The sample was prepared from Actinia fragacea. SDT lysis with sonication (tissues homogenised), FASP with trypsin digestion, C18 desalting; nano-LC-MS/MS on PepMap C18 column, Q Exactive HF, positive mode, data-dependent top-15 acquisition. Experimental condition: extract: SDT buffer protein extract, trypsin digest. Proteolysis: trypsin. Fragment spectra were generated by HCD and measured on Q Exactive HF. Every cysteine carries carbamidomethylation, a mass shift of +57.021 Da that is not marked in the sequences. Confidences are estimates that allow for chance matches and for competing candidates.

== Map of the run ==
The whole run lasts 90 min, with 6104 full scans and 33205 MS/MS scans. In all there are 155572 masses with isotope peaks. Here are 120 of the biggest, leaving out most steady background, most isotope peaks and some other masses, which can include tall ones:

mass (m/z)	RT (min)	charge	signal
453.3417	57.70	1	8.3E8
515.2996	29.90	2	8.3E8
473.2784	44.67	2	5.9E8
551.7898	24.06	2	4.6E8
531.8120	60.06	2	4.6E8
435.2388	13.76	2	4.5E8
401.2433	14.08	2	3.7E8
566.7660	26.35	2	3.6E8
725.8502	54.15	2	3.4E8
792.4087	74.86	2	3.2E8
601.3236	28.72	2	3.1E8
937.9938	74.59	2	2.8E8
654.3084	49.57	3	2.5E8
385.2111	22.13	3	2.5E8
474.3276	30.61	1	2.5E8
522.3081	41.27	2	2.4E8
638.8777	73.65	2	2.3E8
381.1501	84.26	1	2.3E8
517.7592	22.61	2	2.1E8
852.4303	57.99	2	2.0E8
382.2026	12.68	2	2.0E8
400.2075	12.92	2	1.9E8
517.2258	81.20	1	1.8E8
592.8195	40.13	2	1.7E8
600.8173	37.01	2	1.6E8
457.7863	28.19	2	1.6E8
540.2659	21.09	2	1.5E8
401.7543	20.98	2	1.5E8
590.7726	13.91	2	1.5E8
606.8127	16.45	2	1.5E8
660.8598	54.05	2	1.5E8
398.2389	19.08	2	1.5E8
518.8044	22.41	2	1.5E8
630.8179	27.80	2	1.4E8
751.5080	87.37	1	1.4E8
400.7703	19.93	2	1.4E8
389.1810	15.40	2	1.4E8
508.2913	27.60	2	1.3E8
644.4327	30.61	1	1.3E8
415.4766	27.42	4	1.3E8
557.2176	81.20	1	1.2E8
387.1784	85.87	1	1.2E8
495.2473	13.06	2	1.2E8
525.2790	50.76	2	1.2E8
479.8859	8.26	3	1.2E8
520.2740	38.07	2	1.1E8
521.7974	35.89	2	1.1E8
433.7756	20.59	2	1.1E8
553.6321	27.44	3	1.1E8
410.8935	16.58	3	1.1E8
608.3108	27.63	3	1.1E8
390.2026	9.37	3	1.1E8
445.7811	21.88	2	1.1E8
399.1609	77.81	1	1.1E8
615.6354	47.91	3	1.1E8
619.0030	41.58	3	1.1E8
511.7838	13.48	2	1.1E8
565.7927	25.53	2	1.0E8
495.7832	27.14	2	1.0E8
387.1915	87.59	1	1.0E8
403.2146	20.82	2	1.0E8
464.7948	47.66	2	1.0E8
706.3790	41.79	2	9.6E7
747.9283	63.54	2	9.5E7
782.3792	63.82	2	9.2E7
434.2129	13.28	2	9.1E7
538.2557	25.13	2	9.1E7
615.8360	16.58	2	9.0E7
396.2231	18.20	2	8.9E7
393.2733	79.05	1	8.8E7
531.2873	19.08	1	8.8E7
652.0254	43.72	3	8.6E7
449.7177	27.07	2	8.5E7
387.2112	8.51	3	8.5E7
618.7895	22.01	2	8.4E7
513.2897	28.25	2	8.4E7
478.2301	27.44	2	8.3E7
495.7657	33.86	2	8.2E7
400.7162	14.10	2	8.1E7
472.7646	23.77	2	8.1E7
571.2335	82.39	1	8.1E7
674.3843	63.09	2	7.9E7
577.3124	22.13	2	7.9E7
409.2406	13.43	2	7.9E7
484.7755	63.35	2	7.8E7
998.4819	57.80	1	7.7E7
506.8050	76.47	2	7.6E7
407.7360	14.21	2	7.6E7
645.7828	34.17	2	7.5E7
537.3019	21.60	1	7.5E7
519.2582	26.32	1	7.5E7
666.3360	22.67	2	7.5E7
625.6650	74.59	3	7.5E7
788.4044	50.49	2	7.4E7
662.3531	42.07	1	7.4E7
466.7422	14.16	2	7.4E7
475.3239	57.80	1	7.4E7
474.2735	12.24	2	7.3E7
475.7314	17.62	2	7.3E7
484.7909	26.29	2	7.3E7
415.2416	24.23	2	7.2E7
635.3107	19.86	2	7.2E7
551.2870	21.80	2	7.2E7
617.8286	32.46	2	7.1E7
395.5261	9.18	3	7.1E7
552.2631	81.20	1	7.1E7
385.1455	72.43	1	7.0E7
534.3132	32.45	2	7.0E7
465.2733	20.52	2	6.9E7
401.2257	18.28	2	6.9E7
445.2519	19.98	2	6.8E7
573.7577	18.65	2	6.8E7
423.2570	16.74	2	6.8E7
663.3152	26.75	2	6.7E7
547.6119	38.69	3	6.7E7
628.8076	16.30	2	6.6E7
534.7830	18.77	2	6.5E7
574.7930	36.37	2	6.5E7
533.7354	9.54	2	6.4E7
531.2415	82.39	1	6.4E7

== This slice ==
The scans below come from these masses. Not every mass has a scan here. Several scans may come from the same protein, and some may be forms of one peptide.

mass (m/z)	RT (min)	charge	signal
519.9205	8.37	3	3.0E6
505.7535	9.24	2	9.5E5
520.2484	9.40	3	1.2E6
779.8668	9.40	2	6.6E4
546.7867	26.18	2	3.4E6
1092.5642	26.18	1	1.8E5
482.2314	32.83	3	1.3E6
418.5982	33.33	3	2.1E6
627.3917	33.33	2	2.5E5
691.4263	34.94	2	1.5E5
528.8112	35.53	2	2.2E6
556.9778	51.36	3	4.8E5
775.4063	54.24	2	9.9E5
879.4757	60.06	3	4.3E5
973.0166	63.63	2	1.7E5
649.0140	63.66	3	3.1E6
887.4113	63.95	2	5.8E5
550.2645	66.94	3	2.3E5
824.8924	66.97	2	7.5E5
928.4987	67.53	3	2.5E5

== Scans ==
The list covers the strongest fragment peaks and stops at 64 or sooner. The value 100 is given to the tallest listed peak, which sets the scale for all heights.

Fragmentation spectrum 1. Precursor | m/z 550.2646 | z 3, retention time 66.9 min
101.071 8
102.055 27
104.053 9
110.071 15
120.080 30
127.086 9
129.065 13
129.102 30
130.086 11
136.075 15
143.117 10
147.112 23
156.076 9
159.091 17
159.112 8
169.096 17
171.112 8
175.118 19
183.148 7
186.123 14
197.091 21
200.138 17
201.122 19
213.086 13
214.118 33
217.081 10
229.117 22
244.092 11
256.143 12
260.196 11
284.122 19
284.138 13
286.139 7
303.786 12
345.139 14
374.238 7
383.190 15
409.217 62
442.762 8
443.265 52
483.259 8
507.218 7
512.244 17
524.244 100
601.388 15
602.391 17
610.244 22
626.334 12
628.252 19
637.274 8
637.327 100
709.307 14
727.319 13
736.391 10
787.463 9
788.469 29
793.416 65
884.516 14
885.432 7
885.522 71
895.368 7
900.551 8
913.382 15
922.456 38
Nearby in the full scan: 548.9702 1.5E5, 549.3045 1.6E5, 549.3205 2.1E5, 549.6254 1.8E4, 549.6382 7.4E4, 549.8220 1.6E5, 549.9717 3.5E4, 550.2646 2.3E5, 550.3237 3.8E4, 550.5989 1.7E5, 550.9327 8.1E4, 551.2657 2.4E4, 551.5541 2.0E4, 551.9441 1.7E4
Proposed sequence: AGDTPDAVEGVIDSFR [99%]
Protein: guanylate kinase (LOC116288068, A0A6P8H575, Actinia tenebrosa)
Annotated peaks:
| m/z | ion |
|---|---|
| 175.118 | y1 |
| 409.217 | y3 |
| 524.244 | y4 |
| 637.327 | y5 |
| 736.391 | y6 |
| 793.416 | y7 |
| 922.456 | y8 |
| 129.065 | b2 |
| 244.092 | b3 |
| 345.139 | b4 |
| 628.252 | b7 |
| 727.319 | b8 |
| 913.382 | b10 |
| 507.218 | y4-NH3 |
| 610.244 | b7-H2O |
| 709.307 | b8-H2O |
| 895.368 | b10-H2O |
| 101.071 | a2 |
| 143.117 | int. AV-CO |
| 171.112 | int. AV |
| 201.122 | int. VE-CO |
| 213.086 | int. PD |
| 217.081 | int. DT |
| 229.117 | int. VE |
| 284.122 | int. PDA |
| 286.139 | int. DAV |
| 383.190 | int. PDAV |
| 102.055 | imm(E) |
| 120.080 | imm(F) |

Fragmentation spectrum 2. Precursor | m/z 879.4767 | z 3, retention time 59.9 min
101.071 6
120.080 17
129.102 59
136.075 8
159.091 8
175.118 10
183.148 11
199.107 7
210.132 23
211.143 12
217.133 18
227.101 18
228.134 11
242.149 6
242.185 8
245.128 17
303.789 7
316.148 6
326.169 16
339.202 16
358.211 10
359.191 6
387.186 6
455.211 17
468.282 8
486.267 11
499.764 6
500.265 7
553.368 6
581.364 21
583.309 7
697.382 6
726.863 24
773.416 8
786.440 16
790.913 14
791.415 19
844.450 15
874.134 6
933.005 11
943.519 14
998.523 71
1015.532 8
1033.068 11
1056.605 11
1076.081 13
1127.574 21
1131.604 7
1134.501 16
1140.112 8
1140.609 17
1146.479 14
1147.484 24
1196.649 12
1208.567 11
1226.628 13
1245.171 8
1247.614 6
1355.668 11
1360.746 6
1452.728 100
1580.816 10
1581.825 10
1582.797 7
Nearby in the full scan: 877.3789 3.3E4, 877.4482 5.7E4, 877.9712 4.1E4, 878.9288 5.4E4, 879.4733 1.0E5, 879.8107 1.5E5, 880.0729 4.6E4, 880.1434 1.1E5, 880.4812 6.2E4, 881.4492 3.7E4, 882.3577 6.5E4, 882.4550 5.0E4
Proposed sequence: FPLQSTVAVIKPEVEPDQQEIIR [99%]
Protein: guanylate kinase (LOC116288068, A0A6P8H575, Actinia tenebrosa)
Annotated peaks:
| m/z | ion |
|---|---|
| 175.118 | y1 |
| 786.440 | y6 |
| 998.523 | y8 |
| 499.764 | y8 2+ |
| 1127.574 | y9 |
| 1226.628 | y10 |
| 1355.668 | y11 |
| 1452.728 | y12 |
| 726.863 | y12 2+ |
| 1580.816 | y13 |
| 790.913 | y13 2+ |
| 1076.081 | y19 2+ |
| 1140.112 | y20 2+ |
| 1196.649 | y21 2+ |
| 1245.171 | y22 2+ |
| 245.128 | b2 |
| 358.211 | b3 |
| 486.267 | b4 |
| 773.416 | b7 |
| 844.450 | b8 |
| 943.519 | b9 |
| 1056.605 | b10 |
| 1131.604 | y20-NH3 2+ |
| 697.382 | b13-NH3 2+ |
| 217.133 | a2 |
| 183.148 | int. PL-CO |
| 199.107 | int. PE-CO |
| 211.143 | int. PL |
| 227.101 | int. PE |
| 242.149 | int. LQ |
| 242.185 | int. IK |
| 326.169 | int. PEV |
| 339.202 | int. PLQ |
| 359.191 | int. STVA |
| 455.211 | int. PEVE |
| 468.282 | int. IKPE |
| 101.071 | imm(Q) |
| 120.080 | imm(F) |
| 500.265 | y8 2+ 13C |
| 791.415 | y13 2+ 13C |
| 1140.609 | y20 2+ 13C |
| 1581.825 | y13 13C |

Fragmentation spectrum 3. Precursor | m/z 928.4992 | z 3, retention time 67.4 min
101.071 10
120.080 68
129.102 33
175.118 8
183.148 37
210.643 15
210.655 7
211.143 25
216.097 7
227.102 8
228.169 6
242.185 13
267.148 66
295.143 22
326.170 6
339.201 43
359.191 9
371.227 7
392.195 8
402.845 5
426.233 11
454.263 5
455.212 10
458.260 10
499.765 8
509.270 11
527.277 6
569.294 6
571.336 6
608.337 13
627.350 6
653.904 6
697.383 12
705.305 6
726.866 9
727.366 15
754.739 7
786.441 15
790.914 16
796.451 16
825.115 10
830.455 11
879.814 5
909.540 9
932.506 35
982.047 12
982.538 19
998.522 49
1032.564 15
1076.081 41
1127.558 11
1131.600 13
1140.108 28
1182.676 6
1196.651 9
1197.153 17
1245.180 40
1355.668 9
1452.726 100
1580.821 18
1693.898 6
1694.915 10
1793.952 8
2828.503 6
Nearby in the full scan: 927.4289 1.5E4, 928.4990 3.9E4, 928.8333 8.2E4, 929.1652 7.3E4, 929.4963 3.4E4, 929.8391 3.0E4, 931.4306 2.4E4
Relative to scan 2, the neutral mass is about 147.07 Da heavier. The peaks in common include scan 2's y12, y12 2+, y13, y13 2+, y19 2+, y20 2+, y21 2+ and y22 2+. Shifted by that mass: scan 2's b2 to 392.195 (b3 here).
Proposed sequence: FFPLQSTVAVIKPEVEPDQQEIIR [99%]
Protein: guanylate kinase (LOC116288068, A0A6P8H575, Actinia tenebrosa)
Annotated peaks:
| m/z | ion |
|---|---|
| 175.118 | y1 |
| 786.441 | y6 |
| 998.522 | y8 |
| 499.765 | y8 2+ |
| 1127.558 | y9 |
| 1355.668 | y11 |
| 1452.726 | y12 |
| 726.866 | y12 2+ |
| 1580.821 | y13 |
| 790.914 | y13 2+ |
| 1693.898 | y14 |
| 932.506 | y16 2+ |
| 982.047 | y17 2+ |
| 1032.564 | y18 2+ |
| 1076.081 | y19 2+ |
| 1140.108 | y20 2+ |
| 1196.651 | y21 2+ |
| 1245.180 | y22 2+ |
| 830.455 | y22 3+ |
| 295.143 | b2 |
| 392.195 | b3 |
| 1131.600 | y20-NH3 2+ |
| 267.148 | a2 |
| 183.148 | int. PL-CO |
| 211.143 | int. PL |
| 216.097 | int. QS |
| 227.102 | int. PE |
| 242.185 | int. IK |
| 326.170 | int. PEV |
| 339.201 | int. PLQ |
| 359.191 | int. STVA |
| 371.227 | int. TVAV |
| 426.233 | int. PLQS |
| 454.263 | int. KPEV |
| 455.212 | int. PEVE |
| 527.277 | int. PLQST |
| 101.071 | imm(Q) |
| 120.080 | imm(F) |
| 727.366 | y12 2+ 13C |
| 1197.153 | y21 2+ 13C |
| 1694.915 | y14 13C |

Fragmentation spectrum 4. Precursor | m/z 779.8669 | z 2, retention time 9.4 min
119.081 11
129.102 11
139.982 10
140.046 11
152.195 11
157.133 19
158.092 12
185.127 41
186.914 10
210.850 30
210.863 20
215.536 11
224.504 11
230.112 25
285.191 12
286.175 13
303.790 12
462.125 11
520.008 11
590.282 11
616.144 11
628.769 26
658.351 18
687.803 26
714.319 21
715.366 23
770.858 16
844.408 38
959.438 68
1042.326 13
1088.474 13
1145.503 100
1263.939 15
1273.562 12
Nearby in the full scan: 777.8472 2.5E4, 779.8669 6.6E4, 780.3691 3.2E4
Proposed sequence: IATQGEN[+0.9840]GESTSHVK [99%]
Protein: guanylate kinase (LOC116288068, A0A6P8H575, Actinia tenebrosa)
Annotated peaks:
| m/z | ion |
|---|---|
| 658.351 | y6 |
| 844.408 | y8 |
| 959.438 | y9 |
| 1088.474 | y10 |
| 1145.503 | y11 |
| 1273.562 | y12 |
| 687.803 | y13 2+ |
| 185.127 | b2 |
| 286.175 | b3 |
| 129.102 | y1-H2O |
| 628.769 | y12-NH3 2+ |
| 714.319 | y14-H2O 2+ |
| 157.133 | a2 |
| 770.858 | parent-H2O 2+ |
| 230.112 | int. TQ |

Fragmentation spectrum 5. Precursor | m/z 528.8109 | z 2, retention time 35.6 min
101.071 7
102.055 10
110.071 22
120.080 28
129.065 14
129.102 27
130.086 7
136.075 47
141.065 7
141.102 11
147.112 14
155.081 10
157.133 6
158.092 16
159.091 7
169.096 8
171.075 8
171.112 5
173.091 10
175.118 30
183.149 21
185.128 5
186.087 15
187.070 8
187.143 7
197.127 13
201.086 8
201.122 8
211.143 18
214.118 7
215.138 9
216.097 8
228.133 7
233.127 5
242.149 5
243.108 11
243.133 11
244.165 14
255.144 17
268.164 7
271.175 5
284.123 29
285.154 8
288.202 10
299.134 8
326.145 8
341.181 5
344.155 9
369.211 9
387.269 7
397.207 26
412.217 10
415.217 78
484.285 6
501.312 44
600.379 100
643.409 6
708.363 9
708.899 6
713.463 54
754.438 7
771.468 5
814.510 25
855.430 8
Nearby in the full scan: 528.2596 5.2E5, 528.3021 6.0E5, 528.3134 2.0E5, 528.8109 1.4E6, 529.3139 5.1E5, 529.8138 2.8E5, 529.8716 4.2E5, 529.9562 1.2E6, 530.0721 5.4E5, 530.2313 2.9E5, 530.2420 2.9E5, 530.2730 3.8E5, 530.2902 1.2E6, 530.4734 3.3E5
Proposed sequence: AGNTLVNVIR [99%]
Protein: guanylate kinase (LOC116288068, A0A6P8H575, Actinia tenebrosa)
Annotated peaks:
| m/z | ion |
|---|---|
| 175.118 | y1 |
| 288.202 | y2 |
| 387.269 | y3 |
| 501.312 | y4 |
| 600.379 | y5 |
| 713.463 | y6 |
| 814.510 | y7 |
| 129.065 | b2 |
| 243.108 | b3 |
| 344.155 | b4 |
| 158.092 | y1-NH3 |
| 271.175 | y2-NH3 |
| 484.285 | y4-NH3 |
| 326.145 | b4-H2O |
| 101.071 | a2 |

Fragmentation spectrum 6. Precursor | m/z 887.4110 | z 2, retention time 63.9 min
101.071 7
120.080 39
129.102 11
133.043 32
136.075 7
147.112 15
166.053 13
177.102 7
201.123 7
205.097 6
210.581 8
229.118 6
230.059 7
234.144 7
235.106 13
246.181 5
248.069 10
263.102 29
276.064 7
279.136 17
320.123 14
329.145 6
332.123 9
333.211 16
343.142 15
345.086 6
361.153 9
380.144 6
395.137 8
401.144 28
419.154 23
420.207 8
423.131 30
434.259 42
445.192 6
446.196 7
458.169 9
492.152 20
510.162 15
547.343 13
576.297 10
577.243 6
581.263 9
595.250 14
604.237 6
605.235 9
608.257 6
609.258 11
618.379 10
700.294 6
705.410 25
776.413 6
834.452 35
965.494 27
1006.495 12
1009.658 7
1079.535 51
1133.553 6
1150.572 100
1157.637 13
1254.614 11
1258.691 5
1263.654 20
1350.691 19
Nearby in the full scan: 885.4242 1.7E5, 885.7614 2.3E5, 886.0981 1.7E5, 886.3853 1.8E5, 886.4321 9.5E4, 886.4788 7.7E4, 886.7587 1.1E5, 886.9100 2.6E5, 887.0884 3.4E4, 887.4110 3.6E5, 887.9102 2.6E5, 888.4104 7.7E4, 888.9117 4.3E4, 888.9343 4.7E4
Proposed sequence: GFDAETFTESLGVADSK [90%]
Protein: guanylate kinase (LOC116288068, A0A6P8H575, Actinia tenebrosa)
Annotated peaks:
| m/z | ion |
|---|---|
| 147.112 | y1 |
| 234.144 | y2 |
| 420.207 | y4 |
| 576.297 | y6 |
| 776.413 | y8 |
| 1006.495 | y10 |
| 1254.614 | y12 |
| 205.097 | b2 |
| 320.123 | b3 |
| 129.102 | y1-H2O |
| 177.102 | a2 |
| 120.080 | imm(F) |

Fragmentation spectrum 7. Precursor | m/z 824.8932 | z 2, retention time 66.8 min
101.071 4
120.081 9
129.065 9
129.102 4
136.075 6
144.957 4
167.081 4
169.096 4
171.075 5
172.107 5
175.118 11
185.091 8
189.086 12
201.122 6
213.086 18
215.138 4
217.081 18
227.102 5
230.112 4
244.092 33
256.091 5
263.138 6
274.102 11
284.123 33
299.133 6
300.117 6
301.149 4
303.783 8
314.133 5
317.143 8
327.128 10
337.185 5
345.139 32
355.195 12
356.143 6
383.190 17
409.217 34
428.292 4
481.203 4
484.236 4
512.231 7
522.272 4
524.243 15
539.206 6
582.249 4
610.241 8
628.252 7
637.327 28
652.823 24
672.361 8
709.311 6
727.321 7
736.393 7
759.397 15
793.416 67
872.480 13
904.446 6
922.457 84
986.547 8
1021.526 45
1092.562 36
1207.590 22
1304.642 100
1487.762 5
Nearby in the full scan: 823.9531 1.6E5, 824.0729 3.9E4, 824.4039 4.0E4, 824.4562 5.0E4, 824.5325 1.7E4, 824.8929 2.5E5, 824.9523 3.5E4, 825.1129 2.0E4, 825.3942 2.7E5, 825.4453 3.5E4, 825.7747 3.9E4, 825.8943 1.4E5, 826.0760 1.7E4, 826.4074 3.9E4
The same neutral mass as scan 1, at another charge and at about the same time. Shared peaks include scan 1's b8, y1, y3, y4, y5, y6, y7 and y8.
Proposed sequence: AGDTPDAVEGVIDSFR [99%]
Protein: guanylate kinase (LOC116288068, A0A6P8H575, Actinia tenebrosa)
Annotated peaks:
| m/z | ion |
|---|---|
| 175.118 | y1 |
| 409.217 | y3 |
| 524.243 | y4 |
| 637.327 | y5 |
| 736.393 | y6 |
| 793.416 | y7 |
| 922.457 | y8 |
| 1021.526 | y9 |
| 1092.562 | y10 |
| 1207.590 | y11 |
| 1304.642 | y12 |
| 652.823 | y12 2+ |
| 129.065 | b2 |
| 244.092 | b3 |
| 345.139 | b4 |
| 628.252 | b7 |
| 727.321 | b8 |
| 904.446 | y8-H2O |
| 327.128 | b4-H2O |
| 539.206 | b6-H2O |
| 610.241 | b7-H2O |
| 709.311 | b8-H2O |
| 101.071 | a2 |
| 317.143 | a4 |
| 185.091 | int. PD-CO |
| 189.086 | int. DT-CO |
| 213.086 | int. PD |
| 217.081 | int. DT |
| 256.091 | int. GDT-H2O |
| 274.102 | int. GDT |
| 284.123 | int. PDA |
| 314.133 | int. DTP |
| 383.190 | int. PDAV |
| 512.231 | int. PDAVE |
| 120.081 | imm(F) |

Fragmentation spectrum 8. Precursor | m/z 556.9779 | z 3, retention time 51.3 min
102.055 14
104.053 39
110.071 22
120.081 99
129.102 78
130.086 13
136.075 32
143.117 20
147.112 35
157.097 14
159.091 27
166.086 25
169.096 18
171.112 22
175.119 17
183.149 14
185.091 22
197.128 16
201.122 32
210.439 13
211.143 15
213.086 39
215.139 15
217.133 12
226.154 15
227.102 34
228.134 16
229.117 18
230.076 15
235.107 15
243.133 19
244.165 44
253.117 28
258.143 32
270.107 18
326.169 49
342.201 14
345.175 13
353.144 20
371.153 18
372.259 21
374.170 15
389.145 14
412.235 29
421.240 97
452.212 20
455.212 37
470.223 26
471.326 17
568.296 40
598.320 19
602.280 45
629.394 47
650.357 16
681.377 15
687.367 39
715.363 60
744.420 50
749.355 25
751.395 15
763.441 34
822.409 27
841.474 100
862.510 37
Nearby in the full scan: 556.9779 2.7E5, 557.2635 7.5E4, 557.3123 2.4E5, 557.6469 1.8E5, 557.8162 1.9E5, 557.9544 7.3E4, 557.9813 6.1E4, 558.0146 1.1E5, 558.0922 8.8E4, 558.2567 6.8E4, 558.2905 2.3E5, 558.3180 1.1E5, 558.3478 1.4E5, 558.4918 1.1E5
Proposed sequence: FPEVELLPDGTVKPK [99%]
Protein: guanylate kinase (LOC116288068, A0A6P8H575, Actinia tenebrosa)
Annotated peaks:
| m/z | ion |
|---|---|
| 147.112 | y1 |
| 244.165 | y2 |
| 372.259 | y3 |
| 471.326 | y4 |
| 629.394 | y6 |
| 744.420 | y7 |
| 841.474 | y8 |
| 421.240 | y8 2+ |
| 374.170 | b3 |
| 602.280 | b5 |
| 715.363 | b6 |
| 129.102 | y1-H2O |
| 130.086 | y1-NH3 |
| 226.154 | y2-H2O |
| 412.235 | y8-H2O 2+ |
| 217.133 | a2 |
| 687.367 | a6 |
| 258.143 | int. GTV |
| 270.107 | int. PDG |
| 326.169 | int. PEV |
| 342.201 | int. VEL |
| 371.153 | int. PDGT |
| 455.212 | int. PEVE |
| 470.223 | int. PDGTV |
| 568.296 | int. PEVEL |
| 598.320 | int. PDGTVK |
| 681.377 | int. PEVELL |
| 102.055 | imm(E) |
| 120.081 | imm(F) |

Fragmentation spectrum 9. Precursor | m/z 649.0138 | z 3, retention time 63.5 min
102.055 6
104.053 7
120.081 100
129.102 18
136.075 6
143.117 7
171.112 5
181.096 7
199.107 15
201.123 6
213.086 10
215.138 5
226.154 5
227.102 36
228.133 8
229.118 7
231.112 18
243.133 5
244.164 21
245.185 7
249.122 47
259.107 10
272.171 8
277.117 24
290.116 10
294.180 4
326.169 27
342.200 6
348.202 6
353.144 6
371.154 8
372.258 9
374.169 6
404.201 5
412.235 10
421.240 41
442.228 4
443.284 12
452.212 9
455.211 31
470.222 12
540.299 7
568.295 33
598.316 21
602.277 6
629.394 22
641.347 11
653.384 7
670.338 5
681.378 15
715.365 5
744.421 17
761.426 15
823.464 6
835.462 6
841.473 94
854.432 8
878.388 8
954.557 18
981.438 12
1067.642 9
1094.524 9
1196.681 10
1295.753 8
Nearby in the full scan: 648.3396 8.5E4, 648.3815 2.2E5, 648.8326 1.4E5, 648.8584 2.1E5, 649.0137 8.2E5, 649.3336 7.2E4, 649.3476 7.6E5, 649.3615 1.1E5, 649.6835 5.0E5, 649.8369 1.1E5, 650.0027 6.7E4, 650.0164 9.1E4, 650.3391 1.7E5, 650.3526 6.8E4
Compared with scan 8, the neutral mass is about 276.11 Da heavier. The peaks in common include scan 8's y2, y3, y6, y7, y8 and y8 2+. Moved by the same mass: that scan's b5 to 878.388 (b7 here).
Proposed sequence: EFFPEVELLPDGTVKPK [99%]
Protein: guanylate kinase (LOC116288068, A0A6P8H575, Actinia tenebrosa)
Annotated peaks:
| m/z | ion |
|---|---|
| 244.164 | y2 |
| 372.258 | y3 |
| 629.394 | y6 |
| 744.421 | y7 |
| 841.473 | y8 |
| 421.240 | y8 2+ |
| 954.557 | y9 |
| 1067.642 | y10 |
| 1196.681 | y11 |
| 1295.753 | y12 |
| 761.426 | y14 2+ |
| 277.117 | b2 |
| 878.388 | b7 |
| 129.102 | y1-H2O |
| 226.154 | y2-H2O |
| 823.464 | y8-H2O |
| 412.235 | y8-H2O 2+ |
| 259.107 | b2-H2O |
| 102.055 | a1 |
| 249.122 | a2 |
| 199.107 | int. PE-CO |
| 201.123 | int. TV |
| 213.086 | int. PD |
| 215.138 | int. EL-CO |
| 227.102 | int. PE |
| 229.118 | int. EV |
| 243.133 | int. EL |
| 326.169 | int. PEV |
| 342.200 | int. VEL |
| 371.154 | int. PDGT |
| 374.169 | int. FPE |
| 455.211 | int. PEVE |
| 470.222 | int. PDGTV |
| 568.295 | int. PEVEL |
| 598.316 | int. PDGTVK |
| 681.378 | int. PEVELL |
| 120.081 | imm(F) |

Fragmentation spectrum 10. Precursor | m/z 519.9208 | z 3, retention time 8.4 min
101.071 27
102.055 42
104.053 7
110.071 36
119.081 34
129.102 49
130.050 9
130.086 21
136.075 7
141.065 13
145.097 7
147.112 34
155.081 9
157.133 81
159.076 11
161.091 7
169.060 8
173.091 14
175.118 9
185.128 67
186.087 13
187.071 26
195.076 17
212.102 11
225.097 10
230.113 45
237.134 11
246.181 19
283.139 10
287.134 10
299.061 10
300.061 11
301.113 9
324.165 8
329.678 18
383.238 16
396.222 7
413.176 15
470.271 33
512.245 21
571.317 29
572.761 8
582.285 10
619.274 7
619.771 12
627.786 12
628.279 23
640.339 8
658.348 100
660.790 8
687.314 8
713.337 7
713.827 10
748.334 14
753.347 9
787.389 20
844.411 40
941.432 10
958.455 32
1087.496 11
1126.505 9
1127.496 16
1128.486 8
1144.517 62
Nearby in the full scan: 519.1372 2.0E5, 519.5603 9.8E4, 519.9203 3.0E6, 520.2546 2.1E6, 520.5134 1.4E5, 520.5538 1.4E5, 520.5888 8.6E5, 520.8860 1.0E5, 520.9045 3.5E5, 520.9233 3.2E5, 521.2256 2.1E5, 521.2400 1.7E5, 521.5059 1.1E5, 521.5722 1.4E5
Against scan 4, this peptide measures about 0.98 Da lighter. Recurring here: that scan's b2, y6 and y8. Shifted by that mass, divided by the ion's charge: scan 4's y9 to 958.455, y10 to 1087.496, y11 to 1144.517, y13 2+ to 687.314.
Proposed sequence: IATQGENGESTSHVK [99%]
Protein: guanylate kinase (LOC116288068, A0A6P8H575, Actinia tenebrosa)
Annotated peaks:
| m/z | ion |
|---|---|
| 147.112 | y1 |
| 246.181 | y2 |
| 383.238 | y3 |
| 470.271 | y4 |
| 571.317 | y5 |
| 658.348 | y6 |
| 329.678 | y6 2+ |
| 787.389 | y7 |
| 844.411 | y8 |
| 958.455 | y9 |
| 1087.496 | y10 |
| 1144.517 | y11 |
| 572.761 | y11 2+ |
| 687.314 | y13 2+ |
| 185.128 | b2 |
| 129.102 | y1-H2O |
| 130.086 | y1-NH3 |
| 640.339 | y6-H2O |
| 941.432 | y9-NH3 |
| 1126.505 | y11-H2O |
| 1127.496 | y11-NH3 |
| 627.786 | y12-H2O 2+ |
| 628.279 | y12-NH3 2+ |
| 713.827 | y14-H2O 2+ |
| 396.222 | b4-H2O |
| 582.285 | b6-H2O |
| 753.347 | b8-H2O |
| 157.133 | a2 |
| 145.097 | int. AT-CO |
| 155.081 | int. AT-H2O |
| 159.076 | int. GE-CO |
| 169.060 | int. GE-H2O |
| 173.091 | int. AT |
| 186.087 | int. QG |
| 187.071 | int. GE |
| 212.102 | int. TQ-H2O |
| 225.097 | int. SH |
| 230.113 | int. TQ |
| 237.134 | int. HV |
| 287.134 | int. TQG |
| 301.113 | int. GEN |
| 324.165 | int. SHV |
| 413.176 | int. STSH |
| 101.071 | imm(Q) |
| 102.055 | imm(E) |
| 110.071 | imm(H) |

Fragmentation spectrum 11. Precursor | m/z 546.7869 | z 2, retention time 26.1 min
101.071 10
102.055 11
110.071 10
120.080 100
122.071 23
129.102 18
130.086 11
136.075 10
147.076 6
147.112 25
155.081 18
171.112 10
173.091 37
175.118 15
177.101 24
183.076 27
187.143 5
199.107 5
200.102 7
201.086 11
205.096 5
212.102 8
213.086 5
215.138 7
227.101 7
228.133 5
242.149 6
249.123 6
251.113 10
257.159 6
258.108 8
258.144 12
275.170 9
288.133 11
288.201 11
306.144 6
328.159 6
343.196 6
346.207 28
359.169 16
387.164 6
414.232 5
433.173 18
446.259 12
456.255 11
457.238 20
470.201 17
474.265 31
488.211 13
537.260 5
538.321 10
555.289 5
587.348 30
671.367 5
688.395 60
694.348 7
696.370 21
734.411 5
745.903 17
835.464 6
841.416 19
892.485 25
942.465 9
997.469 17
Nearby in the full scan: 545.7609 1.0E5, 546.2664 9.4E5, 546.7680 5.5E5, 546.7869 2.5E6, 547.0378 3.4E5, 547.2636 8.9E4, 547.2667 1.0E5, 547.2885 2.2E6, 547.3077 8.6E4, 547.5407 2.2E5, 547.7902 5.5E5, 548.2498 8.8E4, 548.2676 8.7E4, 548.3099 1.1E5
Proposed sequence: EAGFTIQAQK [99%]
Protein: guanylate kinase (LOC116288068, A0A6P8H575, Actinia tenebrosa)
Annotated peaks:
| m/z | ion |
|---|---|
| 147.112 | y1 |
| 275.170 | y2 |
| 346.207 | y3 |
| 474.265 | y4 |
| 587.348 | y5 |
| 688.395 | y6 |
| 835.464 | y7 |
| 892.485 | y8 |
| 201.086 | b2 |
| 258.108 | b3 |
| 129.102 | y1-H2O |
| 130.086 | y1-NH3 |
| 257.159 | y2-H2O |
| 258.144 | y2-NH3 |
| 456.255 | y4-H2O |
| 457.238 | y4-NH3 |
| 671.367 | y6-NH3 |
| 183.076 | b2-H2O |
| 387.164 | b4-H2O |
| 488.211 | b5-H2O |
| 102.055 | a1 |
| 173.091 | a2 |
| 177.101 | int. GF-CO |
| 187.143 | int. TI-CO |
| 200.102 | int. QA |
| 205.096 | int. GF |
| 215.138 | int. TI |
| 242.149 | int. IQ |
| 249.123 | int. FT |
| 288.133 | int. GFT-H2O |
| 306.144 | int. GFT |
| 328.159 | int. QAQ |
| 343.196 | int. TIQ |
| 414.232 | int. TIQA |
| 101.071 | imm(Q) |
| 120.080 | imm(F) |

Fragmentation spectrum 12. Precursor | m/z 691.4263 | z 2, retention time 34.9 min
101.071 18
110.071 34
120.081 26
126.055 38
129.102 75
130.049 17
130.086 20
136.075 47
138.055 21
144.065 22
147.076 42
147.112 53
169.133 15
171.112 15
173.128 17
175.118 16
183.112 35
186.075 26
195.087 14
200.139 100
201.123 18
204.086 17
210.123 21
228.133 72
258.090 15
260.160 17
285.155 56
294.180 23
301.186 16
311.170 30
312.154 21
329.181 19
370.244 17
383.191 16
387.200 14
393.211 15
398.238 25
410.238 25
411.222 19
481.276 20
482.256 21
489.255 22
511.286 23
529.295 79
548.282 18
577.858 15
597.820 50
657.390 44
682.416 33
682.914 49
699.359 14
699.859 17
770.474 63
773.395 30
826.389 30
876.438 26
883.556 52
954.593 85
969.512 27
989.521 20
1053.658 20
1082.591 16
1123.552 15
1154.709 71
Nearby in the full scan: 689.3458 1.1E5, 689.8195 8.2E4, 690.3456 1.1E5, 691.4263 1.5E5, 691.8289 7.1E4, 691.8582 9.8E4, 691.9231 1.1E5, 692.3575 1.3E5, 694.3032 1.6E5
Proposed sequence: QVTVAIIKPDAVK [99%]
Protein: guanylate kinase (LOC116288068, A0A6P8H575, Actinia tenebrosa)
Annotated peaks:
| m/z | ion |
|---|---|
| 147.112 | y1 |
| 529.295 | y5 |
| 657.390 | y6 |
| 770.474 | y7 |
| 883.556 | y8 |
| 954.593 | y9 |
| 1053.658 | y10 |
| 1154.709 | y11 |
| 577.858 | y11 2+ |
| 228.133 | b2 |
| 329.181 | b3 |
| 129.102 | y1-H2O |
| 130.086 | y1-NH3 |
| 511.286 | y5-H2O |
| 210.123 | b2-H2O |
| 311.170 | b3-H2O |
| 312.154 | b3-NH3 |
| 410.238 | b4-H2O |
| 411.222 | b4-NH3 |
| 481.276 | b5-H2O |
| 482.256 | b5-NH3 |
| 101.071 | a1 |
| 200.139 | a2 |
| 301.186 | a3 |
| 682.416 | parent-H2O 2+ |
| 682.914 | parent-NH3 2+ |
| 171.112 | int. VA |
| 173.128 | int. VT-CO |
| 183.112 | int. VT-H2O |
| 201.123 | int. VT |
| 383.191 | int. PDAV |

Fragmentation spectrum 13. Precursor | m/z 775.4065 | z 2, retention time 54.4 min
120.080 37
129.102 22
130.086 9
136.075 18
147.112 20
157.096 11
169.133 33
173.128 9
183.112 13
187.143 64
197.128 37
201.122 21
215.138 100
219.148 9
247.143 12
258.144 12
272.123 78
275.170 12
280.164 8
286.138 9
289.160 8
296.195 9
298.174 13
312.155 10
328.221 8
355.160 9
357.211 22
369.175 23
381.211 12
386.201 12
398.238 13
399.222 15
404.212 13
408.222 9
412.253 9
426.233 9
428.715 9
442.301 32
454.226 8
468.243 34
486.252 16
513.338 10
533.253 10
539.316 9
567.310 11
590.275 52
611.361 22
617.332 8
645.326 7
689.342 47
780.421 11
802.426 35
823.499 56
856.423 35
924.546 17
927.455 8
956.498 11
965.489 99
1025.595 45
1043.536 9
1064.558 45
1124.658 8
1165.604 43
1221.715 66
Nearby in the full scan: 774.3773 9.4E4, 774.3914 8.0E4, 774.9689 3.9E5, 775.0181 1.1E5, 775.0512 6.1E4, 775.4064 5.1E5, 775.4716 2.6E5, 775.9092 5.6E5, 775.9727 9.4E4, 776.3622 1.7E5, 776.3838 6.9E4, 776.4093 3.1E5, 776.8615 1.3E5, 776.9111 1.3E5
Proposed sequence: VGDLTVYIVGEEQK [99%]
Protein: Uncharacterized protein ZK1073.1-like (LOC116302426, A0A6P8IKT5, Actinia tenebrosa)
Annotated peaks:
| m/z | ion |
|---|---|
| 147.112 | y1 |
| 275.170 | y2 |
| 404.212 | y3 |
| 533.253 | y4 |
| 590.275 | y5 |
| 689.342 | y6 |
| 802.426 | y7 |
| 965.489 | y8 |
| 1064.558 | y9 |
| 1165.604 | y10 |
| 157.096 | b2 |
| 272.123 | b3 |
| 486.252 | b5 |
| 130.086 | y1-NH3 |
| 258.144 | y2-NH3 |
| 386.201 | y3-H2O |
| 468.243 | b5-H2O |
| 567.310 | b6-H2O |
| 129.102 | a2 |
| 173.128 | int. TV-CO |
| 183.112 | int. TV-H2O |
| 187.143 | int. LT-CO |
| 197.128 | int. LT-H2O |
| 201.122 | int. TV |
| 215.138 | int. LT |
| 286.138 | int. GDL |
| 399.222 | int. IVGE |
| 136.075 | imm(Y) |

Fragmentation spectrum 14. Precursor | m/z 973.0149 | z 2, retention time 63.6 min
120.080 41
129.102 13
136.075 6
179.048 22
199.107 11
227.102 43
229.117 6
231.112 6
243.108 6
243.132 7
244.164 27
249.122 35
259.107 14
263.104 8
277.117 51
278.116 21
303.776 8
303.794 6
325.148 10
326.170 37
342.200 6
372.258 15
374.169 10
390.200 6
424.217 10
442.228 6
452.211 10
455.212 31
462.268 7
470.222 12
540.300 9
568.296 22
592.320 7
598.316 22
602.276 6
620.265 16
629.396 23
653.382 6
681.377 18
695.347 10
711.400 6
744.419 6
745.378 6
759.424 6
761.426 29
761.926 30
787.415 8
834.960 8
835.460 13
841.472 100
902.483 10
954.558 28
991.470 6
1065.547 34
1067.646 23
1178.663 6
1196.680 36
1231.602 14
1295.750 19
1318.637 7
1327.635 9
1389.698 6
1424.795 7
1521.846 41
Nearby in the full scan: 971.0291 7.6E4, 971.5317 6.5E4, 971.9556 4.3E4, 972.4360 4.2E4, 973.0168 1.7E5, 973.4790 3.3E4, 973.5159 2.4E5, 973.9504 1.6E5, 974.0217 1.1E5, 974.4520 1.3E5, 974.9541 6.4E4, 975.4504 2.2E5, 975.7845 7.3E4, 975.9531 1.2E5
Same neutral mass as scan 9, at another charge and at about the same time. Shared peaks include that scan's y6, y7, y8, y9, y10, y11, y12 and y14 2+.
Proposed sequence: EFFPEVELLPDGTVKPK [99%]
Protein: guanylate kinase (LOC116288068, A0A6P8H575, Actinia tenebrosa)
Annotated peaks:
| m/z | ion |
|---|---|
| 244.164 | y2 |
| 372.258 | y3 |
| 629.396 | y6 |
| 744.419 | y7 |
| 841.472 | y8 |
| 954.558 | y9 |
| 1067.646 | y10 |
| 1196.680 | y11 |
| 1295.750 | y12 |
| 1424.795 | y13 |
| 1521.846 | y14 |
| 761.426 | y14 2+ |
| 834.960 | y15 2+ |
| 277.117 | b2 |
| 991.470 | b8 |
| 129.102 | y1-H2O |
| 1178.663 | y11-H2O |
| 259.107 | b2-H2O |
| 249.122 | a2 |
| 199.107 | int. PE-CO |
| 227.102 | int. PE |
| 229.117 | int. EV |
| 243.132 | int. EL |
| 326.170 | int. PEV |
| 342.200 | int. VEL |
| 374.169 | int. FPE |
| 455.212 | int. PEVE |
| 470.222 | int. PDGTV |
| 568.296 | int. PEVEL |
| 598.316 | int. PDGTVK |
| 681.377 | int. PEVELL |
| 120.080 | imm(F) |
| 761.926 | y14 2+ 13C |
| 835.460 | y15 2+ 13C |

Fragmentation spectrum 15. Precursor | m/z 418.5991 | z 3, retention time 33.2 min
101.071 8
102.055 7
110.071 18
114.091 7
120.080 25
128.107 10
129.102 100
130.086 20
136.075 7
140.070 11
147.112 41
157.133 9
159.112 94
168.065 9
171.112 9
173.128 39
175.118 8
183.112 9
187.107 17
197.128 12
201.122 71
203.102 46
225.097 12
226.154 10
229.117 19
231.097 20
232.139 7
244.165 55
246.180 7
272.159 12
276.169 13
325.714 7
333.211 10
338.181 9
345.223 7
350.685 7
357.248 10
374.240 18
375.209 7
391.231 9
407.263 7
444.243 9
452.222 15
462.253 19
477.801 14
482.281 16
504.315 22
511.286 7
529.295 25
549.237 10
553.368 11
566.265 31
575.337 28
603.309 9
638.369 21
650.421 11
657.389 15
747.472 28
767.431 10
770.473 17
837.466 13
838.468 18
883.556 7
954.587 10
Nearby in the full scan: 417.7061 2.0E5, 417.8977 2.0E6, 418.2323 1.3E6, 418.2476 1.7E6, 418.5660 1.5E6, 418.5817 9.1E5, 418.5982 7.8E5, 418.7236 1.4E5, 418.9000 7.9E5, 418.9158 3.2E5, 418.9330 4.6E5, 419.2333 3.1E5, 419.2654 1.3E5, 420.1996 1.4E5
Compared with scan 12, this peptide measures about 128.06 Da lighter. Shared peaks include that scan's y1, y5, y6, y7, y8 and y9. Moved by the same mass: scan 12's b3 to 201.122 (b2 here).
Proposed sequence: VTVAIIKPDAVK [99%]
Protein: guanylate kinase (LOC116288068, A0A6P8H575, Actinia tenebrosa)
Annotated peaks:
| m/z | ion |
|---|---|
| 147.112 | y1 |
| 246.180 | y2 |
| 159.112 | y3 2+ |
| 529.295 | y5 |
| 657.389 | y6 |
| 770.473 | y7 |
| 883.556 | y8 |
| 954.587 | y9 |
| 477.801 | y9 2+ |
| 201.122 | b2 |
| 129.102 | y1-H2O |
| 130.086 | y1-NH3 |
| 511.286 | y5-H2O |
| 183.112 | b2-H2O |
| 173.128 | a2 |
| 272.159 | int. TVA |

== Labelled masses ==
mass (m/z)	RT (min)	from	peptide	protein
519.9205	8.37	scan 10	IATQGENGESTSHVK	guanylate kinase (A0A6P8H575)
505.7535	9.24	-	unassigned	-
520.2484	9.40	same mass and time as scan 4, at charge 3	IATQGEN[+0.9840]GESTSHVK	guanylate kinase (A0A6P8H575)
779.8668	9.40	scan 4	IATQGEN[+0.9840]GESTSHVK	guanylate kinase (A0A6P8H575)
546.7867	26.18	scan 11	EAGFTIQAQK	guanylate kinase (A0A6P8H575)
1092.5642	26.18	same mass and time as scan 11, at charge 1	EAGFTIQAQK	guanylate kinase (A0A6P8H575)
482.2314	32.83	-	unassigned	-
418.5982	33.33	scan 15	VTVAIIKPDAVK	guanylate kinase (A0A6P8H575)
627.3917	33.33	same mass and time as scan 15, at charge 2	VTVAIIKPDAVK	guanylate kinase (A0A6P8H575)
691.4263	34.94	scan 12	QVTVAIIKPDAVK	guanylate kinase (A0A6P8H575)
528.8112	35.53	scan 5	AGNTLVNVIR	guanylate kinase (A0A6P8H575)
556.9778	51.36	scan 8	FPEVELLPDGTVKPK	guanylate kinase (A0A6P8H575)
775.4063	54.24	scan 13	VGDLTVYIVGEEQK	Uncharacterized protein ZK1073.1-like (A0A6P8IKT5)
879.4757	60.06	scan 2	FPLQSTVAVIKPEVEPDQQEIIR	guanylate kinase (A0A6P8H575)
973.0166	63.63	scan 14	EFFPEVELLPDGTVKPK	guanylate kinase (A0A6P8H575)
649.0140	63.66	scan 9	EFFPEVELLPDGTVKPK	guanylate kinase (A0A6P8H575)
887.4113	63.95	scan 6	GFDAETFTESLGVADSK	guanylate kinase (A0A6P8H575)
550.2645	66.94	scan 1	AGDTPDAVEGVIDSFR	guanylate kinase (A0A6P8H575)
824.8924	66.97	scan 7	AGDTPDAVEGVIDSFR	guanylate kinase (A0A6P8H575)
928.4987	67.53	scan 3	FFPLQSTVAVIKPEVEPDQQEIIR	guanylate kinase (A0A6P8H575)

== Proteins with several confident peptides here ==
- Scans 1, 2, 3, 4, 5, 6, 7, 8, 9, 10, 11, 12, 14 and 15: 11 peptides of guanylate kinase (LOC116288068, A0A6P8H575, Actinia tenebrosa). These scans cover residues 149-158, 223-235, 299-314, 521-544, 549-558, 654-670, 753-767 and 830-846 of its 1359 residues.